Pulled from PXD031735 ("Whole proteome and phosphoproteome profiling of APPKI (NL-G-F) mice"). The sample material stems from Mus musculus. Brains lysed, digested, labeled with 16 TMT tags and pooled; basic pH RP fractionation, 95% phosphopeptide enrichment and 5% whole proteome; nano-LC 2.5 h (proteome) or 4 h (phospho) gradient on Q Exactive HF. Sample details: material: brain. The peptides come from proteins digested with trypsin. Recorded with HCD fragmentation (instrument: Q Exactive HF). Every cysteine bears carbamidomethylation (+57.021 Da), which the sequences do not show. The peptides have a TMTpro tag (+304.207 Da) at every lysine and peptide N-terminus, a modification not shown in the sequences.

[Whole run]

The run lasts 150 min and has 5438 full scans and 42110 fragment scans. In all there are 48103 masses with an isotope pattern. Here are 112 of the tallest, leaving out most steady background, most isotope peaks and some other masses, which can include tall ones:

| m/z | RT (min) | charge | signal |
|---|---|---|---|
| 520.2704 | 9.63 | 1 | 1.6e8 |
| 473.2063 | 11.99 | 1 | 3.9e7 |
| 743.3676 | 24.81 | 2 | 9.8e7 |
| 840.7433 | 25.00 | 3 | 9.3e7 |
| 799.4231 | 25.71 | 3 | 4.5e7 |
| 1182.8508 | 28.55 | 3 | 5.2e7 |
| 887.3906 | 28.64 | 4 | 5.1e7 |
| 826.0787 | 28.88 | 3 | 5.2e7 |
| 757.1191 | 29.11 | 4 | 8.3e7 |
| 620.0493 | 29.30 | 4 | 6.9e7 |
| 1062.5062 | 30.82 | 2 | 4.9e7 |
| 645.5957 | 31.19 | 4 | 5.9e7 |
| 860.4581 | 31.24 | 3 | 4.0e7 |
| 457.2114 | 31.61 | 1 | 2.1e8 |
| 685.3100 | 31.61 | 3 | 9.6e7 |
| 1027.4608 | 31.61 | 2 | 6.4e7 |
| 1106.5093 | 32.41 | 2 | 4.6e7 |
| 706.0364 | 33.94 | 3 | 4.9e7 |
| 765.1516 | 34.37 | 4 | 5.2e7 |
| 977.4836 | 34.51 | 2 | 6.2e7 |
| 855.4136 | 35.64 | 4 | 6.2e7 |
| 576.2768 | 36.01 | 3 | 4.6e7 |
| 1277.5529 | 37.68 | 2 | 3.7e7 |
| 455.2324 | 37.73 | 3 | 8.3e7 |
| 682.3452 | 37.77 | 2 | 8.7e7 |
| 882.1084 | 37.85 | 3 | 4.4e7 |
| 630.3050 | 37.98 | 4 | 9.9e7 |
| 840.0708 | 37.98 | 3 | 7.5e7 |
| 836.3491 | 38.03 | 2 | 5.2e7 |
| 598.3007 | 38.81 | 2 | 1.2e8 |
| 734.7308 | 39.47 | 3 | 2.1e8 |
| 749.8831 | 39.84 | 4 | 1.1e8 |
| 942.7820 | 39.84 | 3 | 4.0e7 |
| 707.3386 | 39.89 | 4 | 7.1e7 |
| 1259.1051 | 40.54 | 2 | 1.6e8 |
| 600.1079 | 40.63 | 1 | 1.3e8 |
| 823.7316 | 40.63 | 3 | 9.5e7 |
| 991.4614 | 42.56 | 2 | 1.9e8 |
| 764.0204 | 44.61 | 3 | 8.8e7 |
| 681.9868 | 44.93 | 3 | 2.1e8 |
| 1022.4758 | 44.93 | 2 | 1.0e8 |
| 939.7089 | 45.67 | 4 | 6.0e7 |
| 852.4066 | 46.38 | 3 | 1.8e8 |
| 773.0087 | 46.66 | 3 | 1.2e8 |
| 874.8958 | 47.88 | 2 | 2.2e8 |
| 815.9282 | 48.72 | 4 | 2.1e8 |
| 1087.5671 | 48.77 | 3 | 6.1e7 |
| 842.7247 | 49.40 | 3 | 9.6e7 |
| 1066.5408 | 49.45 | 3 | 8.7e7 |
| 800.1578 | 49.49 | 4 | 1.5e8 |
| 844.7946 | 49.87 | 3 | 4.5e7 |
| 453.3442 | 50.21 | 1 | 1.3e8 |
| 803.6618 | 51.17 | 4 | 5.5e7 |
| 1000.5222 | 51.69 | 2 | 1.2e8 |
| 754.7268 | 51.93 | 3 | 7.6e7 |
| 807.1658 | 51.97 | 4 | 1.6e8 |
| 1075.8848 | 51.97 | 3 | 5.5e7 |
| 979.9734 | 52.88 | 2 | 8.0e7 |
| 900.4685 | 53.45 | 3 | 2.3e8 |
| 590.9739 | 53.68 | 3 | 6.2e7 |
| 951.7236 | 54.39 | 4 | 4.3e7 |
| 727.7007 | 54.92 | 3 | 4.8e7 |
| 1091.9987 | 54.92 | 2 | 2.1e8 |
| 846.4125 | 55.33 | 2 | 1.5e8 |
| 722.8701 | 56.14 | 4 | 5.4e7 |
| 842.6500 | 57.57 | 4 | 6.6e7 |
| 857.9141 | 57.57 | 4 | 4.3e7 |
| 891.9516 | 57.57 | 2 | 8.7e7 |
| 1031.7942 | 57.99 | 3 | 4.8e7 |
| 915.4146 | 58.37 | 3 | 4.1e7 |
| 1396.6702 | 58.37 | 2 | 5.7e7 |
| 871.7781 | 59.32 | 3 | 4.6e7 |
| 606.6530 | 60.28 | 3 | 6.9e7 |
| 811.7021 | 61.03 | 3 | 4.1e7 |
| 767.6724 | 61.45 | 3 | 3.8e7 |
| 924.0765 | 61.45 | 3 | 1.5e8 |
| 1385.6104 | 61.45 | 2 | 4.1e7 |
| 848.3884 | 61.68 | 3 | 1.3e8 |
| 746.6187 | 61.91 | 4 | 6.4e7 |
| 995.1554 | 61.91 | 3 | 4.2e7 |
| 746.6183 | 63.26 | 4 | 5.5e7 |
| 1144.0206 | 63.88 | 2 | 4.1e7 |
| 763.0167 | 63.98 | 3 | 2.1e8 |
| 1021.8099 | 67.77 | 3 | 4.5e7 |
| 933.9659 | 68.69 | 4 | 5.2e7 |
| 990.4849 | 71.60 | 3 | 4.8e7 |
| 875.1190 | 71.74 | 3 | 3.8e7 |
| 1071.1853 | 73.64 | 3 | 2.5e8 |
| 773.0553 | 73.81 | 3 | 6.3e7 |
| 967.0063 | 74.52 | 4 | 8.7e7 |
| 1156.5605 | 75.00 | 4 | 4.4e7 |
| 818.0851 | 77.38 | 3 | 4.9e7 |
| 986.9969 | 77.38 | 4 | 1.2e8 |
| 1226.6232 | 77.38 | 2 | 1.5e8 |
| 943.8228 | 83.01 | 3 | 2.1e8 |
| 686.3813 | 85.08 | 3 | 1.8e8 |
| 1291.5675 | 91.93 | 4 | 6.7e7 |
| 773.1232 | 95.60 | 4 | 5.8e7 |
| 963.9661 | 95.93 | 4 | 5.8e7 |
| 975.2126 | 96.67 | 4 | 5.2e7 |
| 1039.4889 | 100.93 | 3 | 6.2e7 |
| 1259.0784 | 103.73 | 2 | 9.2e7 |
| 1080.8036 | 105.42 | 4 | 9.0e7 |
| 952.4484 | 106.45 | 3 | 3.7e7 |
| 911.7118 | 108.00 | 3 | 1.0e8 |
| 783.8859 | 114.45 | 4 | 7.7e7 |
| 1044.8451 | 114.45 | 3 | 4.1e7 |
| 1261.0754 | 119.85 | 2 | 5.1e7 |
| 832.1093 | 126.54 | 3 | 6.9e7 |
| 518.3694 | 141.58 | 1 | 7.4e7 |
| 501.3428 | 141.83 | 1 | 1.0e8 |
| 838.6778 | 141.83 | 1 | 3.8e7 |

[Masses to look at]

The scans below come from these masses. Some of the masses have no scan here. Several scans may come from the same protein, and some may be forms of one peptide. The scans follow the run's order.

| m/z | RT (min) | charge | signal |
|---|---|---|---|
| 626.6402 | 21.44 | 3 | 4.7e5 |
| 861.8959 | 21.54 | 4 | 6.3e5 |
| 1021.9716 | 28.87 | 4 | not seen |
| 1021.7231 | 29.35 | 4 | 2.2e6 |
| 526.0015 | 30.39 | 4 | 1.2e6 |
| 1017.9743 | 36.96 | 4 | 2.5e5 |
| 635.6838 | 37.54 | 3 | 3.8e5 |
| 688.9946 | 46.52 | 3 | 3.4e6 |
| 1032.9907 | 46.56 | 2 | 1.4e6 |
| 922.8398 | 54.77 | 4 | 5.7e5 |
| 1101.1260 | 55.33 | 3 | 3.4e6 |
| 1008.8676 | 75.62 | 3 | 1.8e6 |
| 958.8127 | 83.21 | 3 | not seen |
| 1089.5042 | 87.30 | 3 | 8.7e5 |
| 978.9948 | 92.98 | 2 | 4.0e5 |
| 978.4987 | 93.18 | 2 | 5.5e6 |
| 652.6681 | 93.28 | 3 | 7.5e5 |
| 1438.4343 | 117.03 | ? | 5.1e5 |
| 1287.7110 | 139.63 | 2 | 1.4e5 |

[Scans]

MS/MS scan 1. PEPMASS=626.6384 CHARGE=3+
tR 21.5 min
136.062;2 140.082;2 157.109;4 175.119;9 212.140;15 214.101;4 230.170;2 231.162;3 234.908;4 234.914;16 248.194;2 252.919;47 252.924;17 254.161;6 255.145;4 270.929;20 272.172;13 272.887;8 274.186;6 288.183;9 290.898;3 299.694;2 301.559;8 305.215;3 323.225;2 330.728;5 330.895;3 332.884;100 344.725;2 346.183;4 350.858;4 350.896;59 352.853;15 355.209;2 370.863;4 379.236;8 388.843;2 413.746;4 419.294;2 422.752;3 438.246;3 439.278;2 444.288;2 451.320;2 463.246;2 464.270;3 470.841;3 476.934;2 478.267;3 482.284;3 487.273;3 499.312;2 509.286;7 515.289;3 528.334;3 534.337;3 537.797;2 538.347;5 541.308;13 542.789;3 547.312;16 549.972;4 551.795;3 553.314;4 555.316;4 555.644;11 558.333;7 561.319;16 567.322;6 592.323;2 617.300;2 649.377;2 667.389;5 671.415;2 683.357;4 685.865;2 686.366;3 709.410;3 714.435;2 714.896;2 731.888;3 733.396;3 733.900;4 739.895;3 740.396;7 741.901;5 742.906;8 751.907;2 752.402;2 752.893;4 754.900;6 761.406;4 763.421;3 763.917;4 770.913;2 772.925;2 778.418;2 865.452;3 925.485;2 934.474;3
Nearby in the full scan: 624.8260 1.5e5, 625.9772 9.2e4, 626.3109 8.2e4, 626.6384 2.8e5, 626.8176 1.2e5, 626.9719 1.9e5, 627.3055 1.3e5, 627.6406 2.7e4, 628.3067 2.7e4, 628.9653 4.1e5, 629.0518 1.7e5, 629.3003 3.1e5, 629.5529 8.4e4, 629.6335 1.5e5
Assignment: RNLS(ph)S(ph)EEVARPR (probable, 90%)
Protein: SH3-containing GRB2-like protein 3-interacting protein 1 (Sgip1, Q8VD37)
Fragment matches: y2+ 272.172 | b2++ 288.183 | y1+ 175.119 | b4-H3PO4++ 379.236 | b2-NH3+ 558.333 | y2-H2O+ 254.161 | y2-NH3+ 255.145 | y1-H2O+ 157.109 | b1++ 231.162 | y4-NH3+ 482.284 | y6-H2O+ 709.410 | tag ion 305.215 | y6-H2O++ 355.209 | b3++ 344.725 | b3-NH3+ 671.415 | y5++ 299.694 | y8-H3PO4++ 463.246 | y8-H3PO4+ 925.485 | y4+ 499.312

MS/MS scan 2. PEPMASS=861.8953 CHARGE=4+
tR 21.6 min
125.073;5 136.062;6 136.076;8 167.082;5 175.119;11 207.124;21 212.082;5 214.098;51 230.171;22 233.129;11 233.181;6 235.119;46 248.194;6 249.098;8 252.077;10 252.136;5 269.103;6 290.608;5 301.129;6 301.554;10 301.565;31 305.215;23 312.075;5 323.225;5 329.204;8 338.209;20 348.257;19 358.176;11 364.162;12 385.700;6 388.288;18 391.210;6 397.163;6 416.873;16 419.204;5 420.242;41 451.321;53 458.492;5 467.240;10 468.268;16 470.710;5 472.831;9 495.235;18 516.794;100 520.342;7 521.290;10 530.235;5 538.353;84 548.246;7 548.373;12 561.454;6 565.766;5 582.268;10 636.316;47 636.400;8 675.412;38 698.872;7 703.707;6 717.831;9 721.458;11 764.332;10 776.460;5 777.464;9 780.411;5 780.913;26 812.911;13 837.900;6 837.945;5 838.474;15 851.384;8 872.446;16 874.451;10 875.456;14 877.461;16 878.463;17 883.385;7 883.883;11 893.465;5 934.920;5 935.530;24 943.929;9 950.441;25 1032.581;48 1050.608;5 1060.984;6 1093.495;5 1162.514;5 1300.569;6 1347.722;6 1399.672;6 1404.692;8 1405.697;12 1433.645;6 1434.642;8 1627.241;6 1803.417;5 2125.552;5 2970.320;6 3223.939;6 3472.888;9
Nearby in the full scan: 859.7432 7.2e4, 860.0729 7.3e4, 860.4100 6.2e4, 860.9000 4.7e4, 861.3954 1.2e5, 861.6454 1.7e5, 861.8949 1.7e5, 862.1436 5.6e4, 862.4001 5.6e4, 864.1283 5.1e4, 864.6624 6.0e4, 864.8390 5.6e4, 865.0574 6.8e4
Assignment: DTDSTGS(ph)PDRDGM(ox)QPSPHEPPYHSK isolated at M+2 (uncertain, 60%); DTDS(ph)TGSPDRDGM(ox)QPSPHEPPYHSK isolated at M+2 (outside chance, 20%); DTDST(ph)GSPDRDGM(ox)QPSPHEPPYHSK isolated at M+2 (outside chance, 15%)
Protein: SH3-containing GRB2-like protein 3-interacting protein 1 (Sgip1, Q8VD37)
Fragment matches, taking the likeliest candidate: y6++ 516.794 | y2+ 538.353 | y1+ 451.321 | y6+ 1032.581 | b3+ 636.316 | internal PH 235.119 | b1+ 420.242 | y3+ 675.412 | b7-H3PO4+ 950.441 | y5+ 935.530 | tag ion 305.215 | internal PH-CO 207.124 | y3++ 338.209 | internal PPYH 495.235 | y5++ 468.268 | y4+ 838.474 | internal PHE 364.162 | b14-H3PO4++ isotope 883.883 | internal PPY 358.176 | internal PPYHS 582.268 | b2+ 521.290 | Imm-Y 136.076 | y3-H2O++ 329.204 | b11-H3PO4+ isotope 1434.642 | b14-H3PO4++ 883.385 | internal PSPHE 548.246 | y2-H2O+ 520.342 | internal YH 301.129 | b11-H3PO4+ 1433.645 | b9-H3PO4+ 1162.514 | internal PSPH 419.204

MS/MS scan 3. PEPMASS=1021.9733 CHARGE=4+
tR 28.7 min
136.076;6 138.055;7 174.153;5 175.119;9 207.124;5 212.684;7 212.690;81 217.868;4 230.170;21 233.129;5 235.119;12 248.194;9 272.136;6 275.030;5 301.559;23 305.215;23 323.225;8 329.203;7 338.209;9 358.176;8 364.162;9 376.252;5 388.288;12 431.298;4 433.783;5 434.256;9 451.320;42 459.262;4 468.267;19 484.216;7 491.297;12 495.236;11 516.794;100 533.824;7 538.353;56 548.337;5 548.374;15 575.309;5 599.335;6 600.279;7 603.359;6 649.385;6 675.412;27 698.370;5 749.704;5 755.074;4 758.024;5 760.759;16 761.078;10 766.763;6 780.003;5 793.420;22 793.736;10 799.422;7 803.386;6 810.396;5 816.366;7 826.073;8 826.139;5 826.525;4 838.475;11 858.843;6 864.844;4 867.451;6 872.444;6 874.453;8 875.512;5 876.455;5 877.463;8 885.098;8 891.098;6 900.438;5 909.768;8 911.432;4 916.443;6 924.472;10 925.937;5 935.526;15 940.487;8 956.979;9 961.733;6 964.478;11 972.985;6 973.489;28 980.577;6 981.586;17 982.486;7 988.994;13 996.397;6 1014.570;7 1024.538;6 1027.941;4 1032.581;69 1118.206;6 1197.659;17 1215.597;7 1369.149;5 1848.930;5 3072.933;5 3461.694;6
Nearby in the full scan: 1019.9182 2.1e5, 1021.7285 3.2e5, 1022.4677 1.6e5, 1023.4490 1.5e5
Assignment: EKDTDSTGS(ph)PDRDGM(ox)QPS(ph)PHEPPYHSK isolated at M+1 (favoured, 65%); EKDTDS(ph)TGSPDRDGM(ox)QPS(ph)PHEPPYHSK isolated at M+1 (outside chance, 15%); EKDTDST(ph)GSPDRDGM(ox)QPS(ph)PHEPPYHSK isolated at M+1 (outside chance, 15%)
Protein: SH3-containing GRB2-like protein 3-interacting protein 1 (Sgip1, Q8VD37)
Fragment matches, taking the likeliest candidate: y6++ 516.794 | y6+ 1032.581 | y2+ 538.353 | y1+ 451.320 | y3+ 675.412 | tag ion 305.215 | y5++ 468.267 | b5+ 1197.659 | b3+ 981.586 | y5+ 935.526 | b3++ 491.297 | y4+ 838.475 | internal PPYH 495.236 | b1+ 434.256 | internal PHE 364.162 | y3++ 338.209 | internal PPY 358.176 | b12-H3PO4++ 940.487 | internal PDRD 484.216 | y6-H2O+ 1014.570 | y3-H2O++ 329.203 | Imm-Y 136.076 | b5++ 599.335 | internal KDT 649.385 | y9++ 698.370 | b2++ 433.783 | b11++ 911.432 | y5-H2O++ 459.262

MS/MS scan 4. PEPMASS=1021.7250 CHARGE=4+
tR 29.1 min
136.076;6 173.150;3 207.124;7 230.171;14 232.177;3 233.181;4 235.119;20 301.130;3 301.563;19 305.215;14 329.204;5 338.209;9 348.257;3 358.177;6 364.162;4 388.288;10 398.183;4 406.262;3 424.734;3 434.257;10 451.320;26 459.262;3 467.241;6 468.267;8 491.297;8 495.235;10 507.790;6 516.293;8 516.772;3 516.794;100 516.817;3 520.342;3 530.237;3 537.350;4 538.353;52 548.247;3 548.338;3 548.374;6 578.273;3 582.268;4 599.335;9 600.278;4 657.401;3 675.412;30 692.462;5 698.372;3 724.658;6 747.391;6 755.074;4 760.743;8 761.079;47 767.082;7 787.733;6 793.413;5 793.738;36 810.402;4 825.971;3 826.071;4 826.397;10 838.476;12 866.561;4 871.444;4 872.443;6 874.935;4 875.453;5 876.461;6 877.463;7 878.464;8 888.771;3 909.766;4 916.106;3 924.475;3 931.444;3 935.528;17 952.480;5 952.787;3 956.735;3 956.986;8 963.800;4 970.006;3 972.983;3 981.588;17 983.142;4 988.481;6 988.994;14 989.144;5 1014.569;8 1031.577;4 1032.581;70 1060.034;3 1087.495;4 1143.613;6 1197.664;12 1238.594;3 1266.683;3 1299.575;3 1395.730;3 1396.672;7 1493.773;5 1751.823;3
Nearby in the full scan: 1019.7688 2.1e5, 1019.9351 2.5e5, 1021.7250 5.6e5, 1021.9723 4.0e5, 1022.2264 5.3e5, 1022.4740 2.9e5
Assignment: EKDTDSTGS(ph)PDRDGM(ox)QPS(ph)PHEPPYHSK (outside chance, 35%); EKDTDS(ph)TGSPDRDGM(ox)QPS(ph)PHEPPYHSK (outside chance, 15%); EKDTDS(ph)TGS(ph)PDRDGM(ox)QPSPHEPPYHSK (outside chance, 15%); EKDTDST(ph)GSPDRDGM(ox)QPS(ph)PHEPPYHSK (outside chance, 10%)
Protein: SH3-containing GRB2-like protein 3-interacting protein 1 (Sgip1, Q8VD37), if the peptide is right
Fragment matches, taking the likeliest candidate: y6++ 516.794 | y6+ 1032.581 | y2+ 538.353 | y3+ 675.412 | y1+ 451.320 | internal PH 235.119 | b3+ 981.588 | y5+ 935.528 | tag ion 305.215 | b5+ 1197.664 | y4+ 838.476 | internal PPYH 495.235 | b1+ 434.257 | y3++ 338.209 | b5++ 599.335 | y5++ 468.267 | b3++ 491.297 | y6-H2O+ 1014.569 | internal PH-CO 207.124 | internal PPY 358.177 | y6-H2O++ 507.790 | y7-H2O+ 1143.613 | Imm-Y 136.076 | y3-H2O++ 329.204 | internal PHE 364.162 | b2+ 866.561 | internal PPYHS 582.268 | internal PYH 398.183 | y9+ 1395.730 | a1+ 406.262 | y5-H2O++ 459.262 | b6-H2O+ 1266.683 | y3-H2O+ 657.401 | y9++ 698.372 | internal KD 548.338 | internal YH 301.130 | y2-H2O+ 520.342

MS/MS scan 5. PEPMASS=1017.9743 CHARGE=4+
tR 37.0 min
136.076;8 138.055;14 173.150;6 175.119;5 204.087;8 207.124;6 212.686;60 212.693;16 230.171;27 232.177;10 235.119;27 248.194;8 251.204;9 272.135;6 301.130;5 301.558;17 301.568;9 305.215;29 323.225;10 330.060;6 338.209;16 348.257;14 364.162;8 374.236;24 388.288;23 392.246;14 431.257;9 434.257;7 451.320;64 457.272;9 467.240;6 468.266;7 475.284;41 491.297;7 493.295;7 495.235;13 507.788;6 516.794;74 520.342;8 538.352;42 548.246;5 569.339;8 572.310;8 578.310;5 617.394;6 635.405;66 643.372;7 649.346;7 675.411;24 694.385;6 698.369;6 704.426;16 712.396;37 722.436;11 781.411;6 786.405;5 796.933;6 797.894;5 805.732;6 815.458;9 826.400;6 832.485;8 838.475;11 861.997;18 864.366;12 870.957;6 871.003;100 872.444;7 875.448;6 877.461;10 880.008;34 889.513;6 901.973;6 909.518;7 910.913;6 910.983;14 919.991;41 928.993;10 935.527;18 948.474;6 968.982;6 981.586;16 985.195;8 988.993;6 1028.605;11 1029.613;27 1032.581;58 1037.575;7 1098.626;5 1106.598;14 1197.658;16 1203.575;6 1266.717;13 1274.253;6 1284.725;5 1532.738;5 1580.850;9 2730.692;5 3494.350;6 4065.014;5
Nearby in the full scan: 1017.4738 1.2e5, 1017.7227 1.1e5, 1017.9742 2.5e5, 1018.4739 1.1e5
Assignment: EKDTDSTGS(ph)PDRDGMQPS(ph)PHEPPYHSK isolated at M+1 (uncertain, 45%); EKDTDS(ph)TGSPDRDGMQPS(ph)PHEPPYHSK isolated at M+1 (outside chance, 15%); EKDTDS(ph)TGS(ph)PDRDGMQPSPHEPPYHSK isolated at M+1 (outside chance, 10%); EKDTDST(ph)GSPDRDGMQPS(ph)PHEPPYHSK isolated at M+1 (outside chance, 10%)
Protein: SH3-containing GRB2-like protein 3-interacting protein 1 (Sgip1, Q8VD37), if the peptide is right
Fragment matches, taking the likeliest candidate: y6++ 516.794 | y1+ 451.320 | y6+ 1032.581 | y2+ 538.352 | tag ion 305.215 | y3+ 675.411 | y5+ 935.527 | y3++ 338.209 | b5+ 1197.658 | b3+ 981.586 | internal PPYH 495.235 | y4+ 838.475 | internal PHE 364.162 | y7-H2O++ 572.310 | y2-H2O+ 520.342 | Imm-Y 136.076 | b1+ 434.257 | y5++ 468.266 | b3++ 491.297 | y6-H2O++ 507.788 | y11-H3PO4++ 781.411 | y9++ 698.369

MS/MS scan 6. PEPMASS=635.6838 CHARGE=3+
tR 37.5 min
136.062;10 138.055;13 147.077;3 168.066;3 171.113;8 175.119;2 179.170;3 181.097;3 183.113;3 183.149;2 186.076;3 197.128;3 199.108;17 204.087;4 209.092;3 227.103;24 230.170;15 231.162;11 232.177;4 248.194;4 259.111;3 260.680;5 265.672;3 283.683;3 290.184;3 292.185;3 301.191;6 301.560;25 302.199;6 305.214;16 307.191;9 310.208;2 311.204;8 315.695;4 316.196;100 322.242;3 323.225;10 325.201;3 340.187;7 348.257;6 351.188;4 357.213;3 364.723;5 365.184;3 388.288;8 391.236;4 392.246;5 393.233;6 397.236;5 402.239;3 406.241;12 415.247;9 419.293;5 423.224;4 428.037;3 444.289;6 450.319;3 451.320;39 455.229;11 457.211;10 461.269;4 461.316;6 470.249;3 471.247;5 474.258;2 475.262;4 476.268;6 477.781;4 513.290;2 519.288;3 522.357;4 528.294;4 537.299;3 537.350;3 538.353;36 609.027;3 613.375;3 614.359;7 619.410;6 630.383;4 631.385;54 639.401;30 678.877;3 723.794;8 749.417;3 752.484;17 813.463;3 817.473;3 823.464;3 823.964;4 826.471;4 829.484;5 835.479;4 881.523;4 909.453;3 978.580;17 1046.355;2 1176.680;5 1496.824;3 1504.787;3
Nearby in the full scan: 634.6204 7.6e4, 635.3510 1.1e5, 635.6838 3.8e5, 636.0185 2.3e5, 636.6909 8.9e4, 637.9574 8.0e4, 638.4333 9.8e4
Assignment: RST(ph)PTPELTSK (favoured, 70%); RS(ph)TPTPELTSK (outside chance, 30%)
Protein: SH3-containing GRB2-like protein 3-interacting protein 1 (Sgip1, Q8VD37)
Fragment matches, taking the likeliest candidate: b3-H3PO4++ 316.196 | b3-H3PO4+ 631.385 | y1+ 451.320 | y2+ 538.353 | y3+ 639.401 | internal PE 227.103 | y6+ 978.580 | internal PT 199.108 | y4+ 752.484 | tag ion 305.214 | b5-H2O++ 455.229 | b1++ 231.162 | b5-H3PO4++ 415.247 | internal PT-CO 171.113 | internal PEL 340.187 | b1+ 461.316 | b4-H3PO4++ 364.723 | b5-H3PO4+ 829.484 | y8+ 1176.680 | b7-H3PO4++ 528.294 | y5+ 881.523 | b2-H2O++ 265.672 | internal PT-H2O 181.097 | internal PE-H2O 209.092 | b5-H2O+ 909.453 | b3++ 365.184 | b10-H3PO4++ 678.877

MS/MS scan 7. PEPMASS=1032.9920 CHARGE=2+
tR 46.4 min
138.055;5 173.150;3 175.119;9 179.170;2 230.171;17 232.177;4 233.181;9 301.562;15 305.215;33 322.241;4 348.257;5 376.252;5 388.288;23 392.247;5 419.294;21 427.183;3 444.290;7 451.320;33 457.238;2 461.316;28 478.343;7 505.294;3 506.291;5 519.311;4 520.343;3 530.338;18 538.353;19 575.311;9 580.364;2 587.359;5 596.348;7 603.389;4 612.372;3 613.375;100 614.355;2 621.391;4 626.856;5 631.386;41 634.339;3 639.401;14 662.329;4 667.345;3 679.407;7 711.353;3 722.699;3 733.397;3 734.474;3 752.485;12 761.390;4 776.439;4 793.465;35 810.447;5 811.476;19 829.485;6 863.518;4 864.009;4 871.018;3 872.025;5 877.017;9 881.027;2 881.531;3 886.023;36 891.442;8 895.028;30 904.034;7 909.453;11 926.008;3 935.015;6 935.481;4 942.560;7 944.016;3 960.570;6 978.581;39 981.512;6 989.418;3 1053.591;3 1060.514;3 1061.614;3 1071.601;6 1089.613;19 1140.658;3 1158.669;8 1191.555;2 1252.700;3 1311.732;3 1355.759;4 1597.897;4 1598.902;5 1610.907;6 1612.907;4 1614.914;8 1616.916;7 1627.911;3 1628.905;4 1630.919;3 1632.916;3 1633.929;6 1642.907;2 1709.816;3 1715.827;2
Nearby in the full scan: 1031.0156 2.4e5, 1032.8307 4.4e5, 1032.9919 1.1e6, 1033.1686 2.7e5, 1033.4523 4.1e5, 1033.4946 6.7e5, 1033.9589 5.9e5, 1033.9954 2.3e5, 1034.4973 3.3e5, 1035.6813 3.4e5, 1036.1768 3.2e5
Assignment: RS(ph)T(ph)PT(ph)PELTSK (secure, 98%)
Protein: SH3-containing GRB2-like protein 3-interacting protein 1 (Sgip1, Q8VD37)
Fragment matches: y6+ 978.581 | tag ion 305.215 | y1+ 451.320 | b1+ 461.316 | y2+ 538.353 | b2-H3PO4+ 530.338 | y3+ 639.401 | y4+ 752.485 | y8-H3PO4+ 1158.669 | y6-H2O+ 960.570 | y3-H2O+ 621.391 | y5-H2O+ 863.518 | b5-H3PO4+ 989.418 | y5+ 881.531 | y2-H2O+ 520.343 | y4-H2O+ 734.474 | b3-H3PO4+ 711.353 | y7-H3PO4+ 1061.614

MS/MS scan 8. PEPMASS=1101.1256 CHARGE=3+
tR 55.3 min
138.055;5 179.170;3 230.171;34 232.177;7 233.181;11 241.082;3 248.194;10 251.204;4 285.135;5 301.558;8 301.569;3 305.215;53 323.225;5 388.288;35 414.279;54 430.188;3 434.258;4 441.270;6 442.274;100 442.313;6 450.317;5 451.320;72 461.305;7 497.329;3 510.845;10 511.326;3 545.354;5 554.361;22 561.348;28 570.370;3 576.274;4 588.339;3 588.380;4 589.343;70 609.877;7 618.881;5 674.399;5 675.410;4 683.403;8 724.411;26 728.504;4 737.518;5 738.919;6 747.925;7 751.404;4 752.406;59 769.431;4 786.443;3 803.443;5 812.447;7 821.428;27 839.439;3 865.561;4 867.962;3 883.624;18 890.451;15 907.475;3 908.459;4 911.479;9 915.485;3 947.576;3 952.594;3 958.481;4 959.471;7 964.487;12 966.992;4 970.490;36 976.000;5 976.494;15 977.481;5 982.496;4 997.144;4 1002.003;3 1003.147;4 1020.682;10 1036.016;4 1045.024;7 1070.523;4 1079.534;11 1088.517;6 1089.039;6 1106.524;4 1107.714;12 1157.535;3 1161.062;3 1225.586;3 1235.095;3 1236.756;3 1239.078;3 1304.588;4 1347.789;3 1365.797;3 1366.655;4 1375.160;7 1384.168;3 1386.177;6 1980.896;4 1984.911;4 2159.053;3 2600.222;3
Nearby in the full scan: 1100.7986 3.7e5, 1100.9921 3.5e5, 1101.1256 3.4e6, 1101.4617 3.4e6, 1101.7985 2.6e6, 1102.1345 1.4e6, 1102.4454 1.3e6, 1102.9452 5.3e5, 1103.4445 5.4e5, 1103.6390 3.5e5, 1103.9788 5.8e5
Assignment: unknown

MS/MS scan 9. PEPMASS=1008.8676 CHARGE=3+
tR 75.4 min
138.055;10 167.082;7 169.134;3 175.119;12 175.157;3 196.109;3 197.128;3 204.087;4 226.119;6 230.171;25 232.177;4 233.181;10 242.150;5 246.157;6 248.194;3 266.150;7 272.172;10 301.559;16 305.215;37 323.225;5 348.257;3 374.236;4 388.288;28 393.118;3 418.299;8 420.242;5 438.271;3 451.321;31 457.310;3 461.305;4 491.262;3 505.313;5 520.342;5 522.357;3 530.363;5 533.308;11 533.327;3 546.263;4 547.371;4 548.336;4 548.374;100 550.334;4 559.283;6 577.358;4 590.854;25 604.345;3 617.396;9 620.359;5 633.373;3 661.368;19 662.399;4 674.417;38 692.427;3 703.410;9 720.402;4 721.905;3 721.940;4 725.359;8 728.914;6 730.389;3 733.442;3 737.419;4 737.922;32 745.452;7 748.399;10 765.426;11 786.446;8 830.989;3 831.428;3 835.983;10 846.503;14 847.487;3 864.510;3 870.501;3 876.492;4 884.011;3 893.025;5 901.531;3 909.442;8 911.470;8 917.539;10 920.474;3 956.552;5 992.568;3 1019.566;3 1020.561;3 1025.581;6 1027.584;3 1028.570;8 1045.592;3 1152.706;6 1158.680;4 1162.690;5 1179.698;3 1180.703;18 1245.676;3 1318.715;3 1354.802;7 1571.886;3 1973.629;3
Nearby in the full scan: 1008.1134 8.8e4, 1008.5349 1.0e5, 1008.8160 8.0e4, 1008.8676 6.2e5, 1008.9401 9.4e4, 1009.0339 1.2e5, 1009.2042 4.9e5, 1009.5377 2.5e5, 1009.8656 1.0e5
Assignment: VSEQKPQATYY(ph)NVDM(ox)LK isolated at M+2 (outside chance, 20%); VSEQKPQATY(ph)YNVDM(ox)LK isolated at M+2 (outside chance, 15%); VSEQKPQAT(ph)YYNVDM(ox)LK isolated at M+2 (outside chance, 5%)
Protein: SH3-containing GRB2-like protein 3-interacting protein 1 (Sgip1, Q8VD37), if the peptide is right
Fragment matches, taking the likeliest candidate: y2-NH3+ isotope 548.374 | y1+ 451.321 | b5++ 590.854 | b5+ 1180.703 | b4+ 748.399 | b7++ 703.410 | a5+ 1152.706 | b5-H2O+ 1162.690 | b3+ 620.359 | y2-NH3+ 547.371 | b4-H2O+ 730.389

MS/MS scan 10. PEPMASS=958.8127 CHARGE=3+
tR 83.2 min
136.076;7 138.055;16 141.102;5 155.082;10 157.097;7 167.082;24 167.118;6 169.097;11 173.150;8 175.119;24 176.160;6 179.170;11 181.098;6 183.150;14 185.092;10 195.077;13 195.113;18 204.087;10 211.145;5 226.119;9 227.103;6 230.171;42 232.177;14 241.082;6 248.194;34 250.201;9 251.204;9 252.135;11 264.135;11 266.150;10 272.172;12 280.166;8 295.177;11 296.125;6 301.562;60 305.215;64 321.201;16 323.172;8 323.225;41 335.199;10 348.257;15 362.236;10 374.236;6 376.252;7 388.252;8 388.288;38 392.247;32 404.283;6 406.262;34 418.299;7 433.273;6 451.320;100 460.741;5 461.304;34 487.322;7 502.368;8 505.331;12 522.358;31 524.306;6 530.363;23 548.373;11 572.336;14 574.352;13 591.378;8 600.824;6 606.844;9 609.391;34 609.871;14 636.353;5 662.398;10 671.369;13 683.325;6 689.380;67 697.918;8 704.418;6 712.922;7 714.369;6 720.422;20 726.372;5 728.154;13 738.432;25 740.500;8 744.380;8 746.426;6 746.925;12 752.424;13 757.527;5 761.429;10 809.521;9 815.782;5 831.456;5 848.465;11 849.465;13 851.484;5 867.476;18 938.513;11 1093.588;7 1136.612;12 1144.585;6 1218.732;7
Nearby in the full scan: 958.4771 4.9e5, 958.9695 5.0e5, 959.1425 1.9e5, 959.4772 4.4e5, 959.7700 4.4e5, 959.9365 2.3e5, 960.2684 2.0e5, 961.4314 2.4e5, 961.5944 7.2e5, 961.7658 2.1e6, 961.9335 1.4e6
Assignment: TVDPDGS(ph)WM(ox)KDAGSNSAK (probable, 85%)
Protein: Olfactomedin-like 1 (Olfml1, Q8BSH2)
Fragment matches: y1+ 451.320 | tag ion 305.215 | y3+ 609.391 | b1+ 406.262 | y2+ 522.358 | b2+ 505.331 | y3-H2O+ 591.378 | b2-H2O+ 487.322

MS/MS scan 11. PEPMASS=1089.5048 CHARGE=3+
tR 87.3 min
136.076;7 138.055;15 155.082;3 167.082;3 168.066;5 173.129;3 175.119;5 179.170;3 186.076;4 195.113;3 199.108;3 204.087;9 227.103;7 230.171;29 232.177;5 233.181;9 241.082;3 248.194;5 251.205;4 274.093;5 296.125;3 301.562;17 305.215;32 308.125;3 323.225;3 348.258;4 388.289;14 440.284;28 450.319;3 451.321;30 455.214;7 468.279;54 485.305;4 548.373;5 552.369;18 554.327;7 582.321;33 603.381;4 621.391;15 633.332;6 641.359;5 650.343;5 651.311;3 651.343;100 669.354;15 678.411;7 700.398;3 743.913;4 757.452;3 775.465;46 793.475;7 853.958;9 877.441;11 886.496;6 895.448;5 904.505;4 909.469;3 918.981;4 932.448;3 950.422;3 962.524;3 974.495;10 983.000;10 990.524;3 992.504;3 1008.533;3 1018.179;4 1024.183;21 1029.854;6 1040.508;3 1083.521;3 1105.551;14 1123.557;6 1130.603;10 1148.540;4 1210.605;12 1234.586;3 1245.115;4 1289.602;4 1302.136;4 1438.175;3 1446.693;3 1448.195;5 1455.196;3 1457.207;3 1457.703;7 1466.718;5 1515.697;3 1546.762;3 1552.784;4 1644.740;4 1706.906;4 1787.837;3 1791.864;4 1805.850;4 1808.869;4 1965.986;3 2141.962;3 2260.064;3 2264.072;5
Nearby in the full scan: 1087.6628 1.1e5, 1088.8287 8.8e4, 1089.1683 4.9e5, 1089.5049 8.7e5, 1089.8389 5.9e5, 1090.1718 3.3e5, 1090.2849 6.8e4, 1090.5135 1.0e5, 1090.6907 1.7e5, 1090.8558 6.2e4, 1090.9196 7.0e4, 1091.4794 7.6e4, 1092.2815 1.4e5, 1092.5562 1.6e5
Assignment: YNS(ph)PELDEEGYSIRPEEPGS(ph)TK isolated at M+1 (probable, 95%)
Protein: SH3-containing GRB2-like protein 3-interacting protein 1 (Sgip1, Q8VD37)
Fragment matches: b3-H3PO4+ 651.343 | b1+ 468.279 | y5-H3PO4+ 775.465 | b2+ 582.321 | tag ion 305.215 | y1+ 451.321 | a1+ 440.284 | y2+ 552.369 | y3-H3PO4+ 621.391 | b7-H3PO4+ 1105.551 | b5-H3PO4+ 877.441 | y15-H3PO4++ 983.000 | y8-H3PO4+ 1130.603 | y13-H3PO4++ 853.958 | y4-H3PO4+ 678.411 | internal PE 227.103 | Imm-Y 136.076 | a2+ 554.327 | internal PELD 455.214 | y6-H3PO4+ 904.505 | y11-H3PO4++ 743.913 | y13-H3PO4+ 1706.906 | internal PE-CO 199.108 | y13-NH3+ 1787.837 | internal GYS 308.125 | internal PG 155.082 | y10-H3PO4++ 700.398 | b8-H3PO4+ 1234.586 | b6-H3PO4+ 990.524 | y16-H3PO4++ 1040.508 | b16-H3PO4++ 1083.521

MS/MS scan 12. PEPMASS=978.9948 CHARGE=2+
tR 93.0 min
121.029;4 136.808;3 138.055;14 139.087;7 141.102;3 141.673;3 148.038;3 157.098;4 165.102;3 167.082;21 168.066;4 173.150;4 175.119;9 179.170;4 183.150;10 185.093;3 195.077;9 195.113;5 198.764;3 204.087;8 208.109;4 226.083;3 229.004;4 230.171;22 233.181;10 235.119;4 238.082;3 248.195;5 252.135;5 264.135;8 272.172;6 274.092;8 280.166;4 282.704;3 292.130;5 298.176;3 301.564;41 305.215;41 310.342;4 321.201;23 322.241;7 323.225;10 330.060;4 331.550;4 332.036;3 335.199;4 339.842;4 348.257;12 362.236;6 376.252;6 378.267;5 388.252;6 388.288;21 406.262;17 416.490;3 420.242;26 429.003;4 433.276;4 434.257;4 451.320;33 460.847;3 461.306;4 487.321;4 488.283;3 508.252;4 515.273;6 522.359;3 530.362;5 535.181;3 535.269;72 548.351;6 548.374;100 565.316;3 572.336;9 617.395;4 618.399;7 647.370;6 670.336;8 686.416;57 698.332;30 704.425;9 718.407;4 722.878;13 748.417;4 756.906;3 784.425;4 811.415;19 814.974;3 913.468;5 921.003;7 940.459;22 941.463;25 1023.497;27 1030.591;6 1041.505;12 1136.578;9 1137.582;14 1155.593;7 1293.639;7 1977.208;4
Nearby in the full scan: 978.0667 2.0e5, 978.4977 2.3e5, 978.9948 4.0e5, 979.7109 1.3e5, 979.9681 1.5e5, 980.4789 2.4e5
Assignment: DDYLETLSS(ph)PK isolated at M+1 (probable, 90%); DDYLETLS(ph)SPK isolated at M+1 (outside chance, 5%)
Protein: SH3-containing GRB2-like protein 3-interacting protein 1 (Sgip1, Q8VD37)
Fragment matches, taking the likeliest candidate: y2+ 548.374 | b2+ 535.269 | tag ion 305.215 | y1+ 451.320 | b3+ 698.332 | b6-H2O+ 1023.497 | b1+ 420.242 | b5+ isotope 941.463 | b5+ 940.459 | b4+ 811.415 | b7-H2O+ isotope 1137.582 | b6+ 1041.505 | y4-H3PO4+ 704.425 | b7-H2O+ 1136.578 | a3+ 670.336 | y3-H3PO4+ isotope 618.399 | y2-H2O+ 530.362 | y3-H3PO4+ 617.395

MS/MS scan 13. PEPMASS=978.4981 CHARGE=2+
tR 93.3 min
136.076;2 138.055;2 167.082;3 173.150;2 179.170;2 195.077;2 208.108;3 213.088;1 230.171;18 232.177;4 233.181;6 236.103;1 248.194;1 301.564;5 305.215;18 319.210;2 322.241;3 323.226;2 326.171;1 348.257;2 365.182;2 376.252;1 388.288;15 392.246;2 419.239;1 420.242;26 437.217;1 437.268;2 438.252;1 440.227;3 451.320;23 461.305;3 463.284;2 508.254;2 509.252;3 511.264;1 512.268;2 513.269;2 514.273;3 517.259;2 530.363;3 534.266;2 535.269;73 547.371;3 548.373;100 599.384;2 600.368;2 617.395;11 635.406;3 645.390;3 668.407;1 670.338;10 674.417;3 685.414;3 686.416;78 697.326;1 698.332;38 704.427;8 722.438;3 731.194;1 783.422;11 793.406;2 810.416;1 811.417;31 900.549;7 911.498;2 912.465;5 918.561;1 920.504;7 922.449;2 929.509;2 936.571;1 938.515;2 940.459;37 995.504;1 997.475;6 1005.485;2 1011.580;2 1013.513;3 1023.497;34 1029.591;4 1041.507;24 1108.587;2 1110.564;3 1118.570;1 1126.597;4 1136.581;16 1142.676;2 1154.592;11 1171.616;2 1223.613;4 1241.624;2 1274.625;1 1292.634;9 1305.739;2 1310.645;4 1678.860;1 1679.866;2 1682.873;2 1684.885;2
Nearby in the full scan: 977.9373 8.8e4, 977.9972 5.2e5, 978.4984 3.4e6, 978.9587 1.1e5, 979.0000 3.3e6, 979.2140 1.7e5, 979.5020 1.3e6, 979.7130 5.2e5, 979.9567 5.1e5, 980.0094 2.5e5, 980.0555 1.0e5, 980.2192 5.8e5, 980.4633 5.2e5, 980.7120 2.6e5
Assignment: DDYLETLSS(ph)PK (probable, 90%); DDYLETLS(ph)SPK (outside chance, 10%)
Protein: SH3-containing GRB2-like protein 3-interacting protein 1 (Sgip1, Q8VD37)
Fragment matches, taking the likeliest candidate: y2+ 548.373 | b2+ 535.269 | b3+ 698.332 | b5+ 940.459 | b6-H2O+ 1023.497 | b4+ 811.417 | b1+ 420.242 | b6+ 1041.507 | y1+ 451.320 | tag ion 305.215 | b7-H2O+ 1136.581 | b7+ 1154.592 | a4+ 783.422 | y3-H3PO4+ 617.395 | a3+ 670.338 | y4-H3PO4+ 704.427 | a5+ 912.465 | a7+ 1126.597 | b8-H2O+ 1223.613 | b9-H3PO4+ 1310.645 | a6+ 1013.513 | y2-H2O+ 530.363 | Imm-Y 136.076 | b5-H2O+ 922.449 | p-H3PO4++ 929.509 | b2-H2O+ 517.259 | a1+ 392.246 | b4-H2O+ 793.406 | b8+ 1241.624 | y6-H3PO4+ 918.561

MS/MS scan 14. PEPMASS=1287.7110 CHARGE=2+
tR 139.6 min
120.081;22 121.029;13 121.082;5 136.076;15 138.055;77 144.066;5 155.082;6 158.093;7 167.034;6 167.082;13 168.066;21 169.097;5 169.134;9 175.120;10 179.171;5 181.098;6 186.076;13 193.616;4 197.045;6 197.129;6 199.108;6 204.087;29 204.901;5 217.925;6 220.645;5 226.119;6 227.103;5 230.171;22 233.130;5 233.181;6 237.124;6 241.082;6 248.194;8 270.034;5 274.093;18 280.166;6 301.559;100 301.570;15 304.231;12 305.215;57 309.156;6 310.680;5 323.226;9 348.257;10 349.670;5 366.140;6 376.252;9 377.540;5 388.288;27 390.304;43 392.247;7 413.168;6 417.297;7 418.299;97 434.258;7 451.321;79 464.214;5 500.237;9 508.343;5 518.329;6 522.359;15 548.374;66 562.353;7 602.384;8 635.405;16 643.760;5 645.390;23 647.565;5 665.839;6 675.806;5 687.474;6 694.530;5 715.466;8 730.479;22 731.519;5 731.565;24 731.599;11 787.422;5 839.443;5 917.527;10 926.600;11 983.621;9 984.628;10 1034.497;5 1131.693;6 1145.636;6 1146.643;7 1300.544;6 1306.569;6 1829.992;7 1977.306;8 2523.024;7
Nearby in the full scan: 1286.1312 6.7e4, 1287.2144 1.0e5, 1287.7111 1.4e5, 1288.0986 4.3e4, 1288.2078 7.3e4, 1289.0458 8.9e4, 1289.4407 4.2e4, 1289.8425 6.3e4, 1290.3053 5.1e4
Assignment: LPSISDLDSIFGPVLS(ph)PK isolated at M+1 (probable, 85%); LPSISDLDS(ph)IFGPVLSPK isolated at M+1 (outside chance, 5%)
Protein: SH3-containing GRB2-like protein 3-interacting protein 1 (Sgip1, Q8VD37)
Fragment matches, taking the likeliest candidate: b1+ 418.299 | y1+ 451.321 | y2+ 548.374 | tag ion 305.215 | a1+ 390.304 | y4-H3PO4+ 730.479 | Imm-F 120.081 | y6-H3PO4+ 926.600 | y7-H3PO4+ isotope 984.628 | b6+ 917.527 | y7-H3PO4+ 983.621 | internal PSISD 500.237 | b4+ 715.466 | b3+ 602.384 | b8+ isotope 1146.643 | a4+ 687.474 | b8+ 1145.636

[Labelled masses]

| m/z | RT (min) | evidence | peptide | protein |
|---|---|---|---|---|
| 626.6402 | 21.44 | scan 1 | RNLS(ph)S(ph)EEVARPR | Sgip1 |
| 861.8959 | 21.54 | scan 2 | DTDSTGS(ph)PDRDGM(ox)QPSPHEPPYHSK isolated at M+2 (site uncertain) | Sgip1 |
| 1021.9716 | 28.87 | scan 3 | EKDTDSTGS(ph)PDRDGM(ox)QPS(ph)PHEPPYHSK isolated at M+1 (site uncertain) | Sgip1 |
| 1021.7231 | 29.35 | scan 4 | EKDTDSTGS(ph)PDRDGM(ox)QPS(ph)PHEPPYHSK (only a guess) | Sgip1, if the peptide is right |
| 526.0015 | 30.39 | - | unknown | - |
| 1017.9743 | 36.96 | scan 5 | EKDTDSTGS(ph)PDRDGMQPS(ph)PHEPPYHSK isolated at M+1 (only a guess) | Sgip1, if the peptide is right |
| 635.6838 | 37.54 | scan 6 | RST(ph)PTPELTSK (site uncertain) | Sgip1 |
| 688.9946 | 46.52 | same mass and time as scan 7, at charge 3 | RS(ph)T(ph)PT(ph)PELTSK | Sgip1 |
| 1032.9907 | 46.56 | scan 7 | RS(ph)T(ph)PT(ph)PELTSK | Sgip1 |
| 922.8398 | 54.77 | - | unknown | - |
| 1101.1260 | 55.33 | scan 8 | unknown | - |
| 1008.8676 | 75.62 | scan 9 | VSEQKPQATYY(ph)NVDM(ox)LK isolated at M+2 (only a guess) | Sgip1, if the peptide is right |
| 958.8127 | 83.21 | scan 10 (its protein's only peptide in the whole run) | TVDPDGS(ph)WM(ox)KDAGSNSAK | Olfml1 (rests on one peptide) |
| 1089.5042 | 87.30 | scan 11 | YNS(ph)PELDEEGYSIRPEEPGS(ph)TK isolated at M+1 | Sgip1 |
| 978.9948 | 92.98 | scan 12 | DDYLETLSS(ph)PK isolated at M+1 (site uncertain) | Sgip1 |
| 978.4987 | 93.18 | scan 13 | DDYLETLSS(ph)PK (site uncertain) | Sgip1 |
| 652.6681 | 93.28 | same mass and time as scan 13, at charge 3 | DDYLETLSS(ph)PK (site uncertain) | Sgip1 |
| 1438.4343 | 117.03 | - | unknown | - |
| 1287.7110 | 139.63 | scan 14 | LPSISDLDSIFGPVLS(ph)PK isolated at M+1 (site uncertain) | Sgip1 |

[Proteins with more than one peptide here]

- Scans 1, 2, 3, 6, 7, 11, 12, 13 and 14: 7 peptides of SH3-containing GRB2-like protein 3-interacting protein 1 (Sgip1, Q8VD37). These scans cover residues 19-45, 76-97, 166-188, 285-302 and 390-400 of its 806 residues. Scans 4, 5 and 9 may belong here too.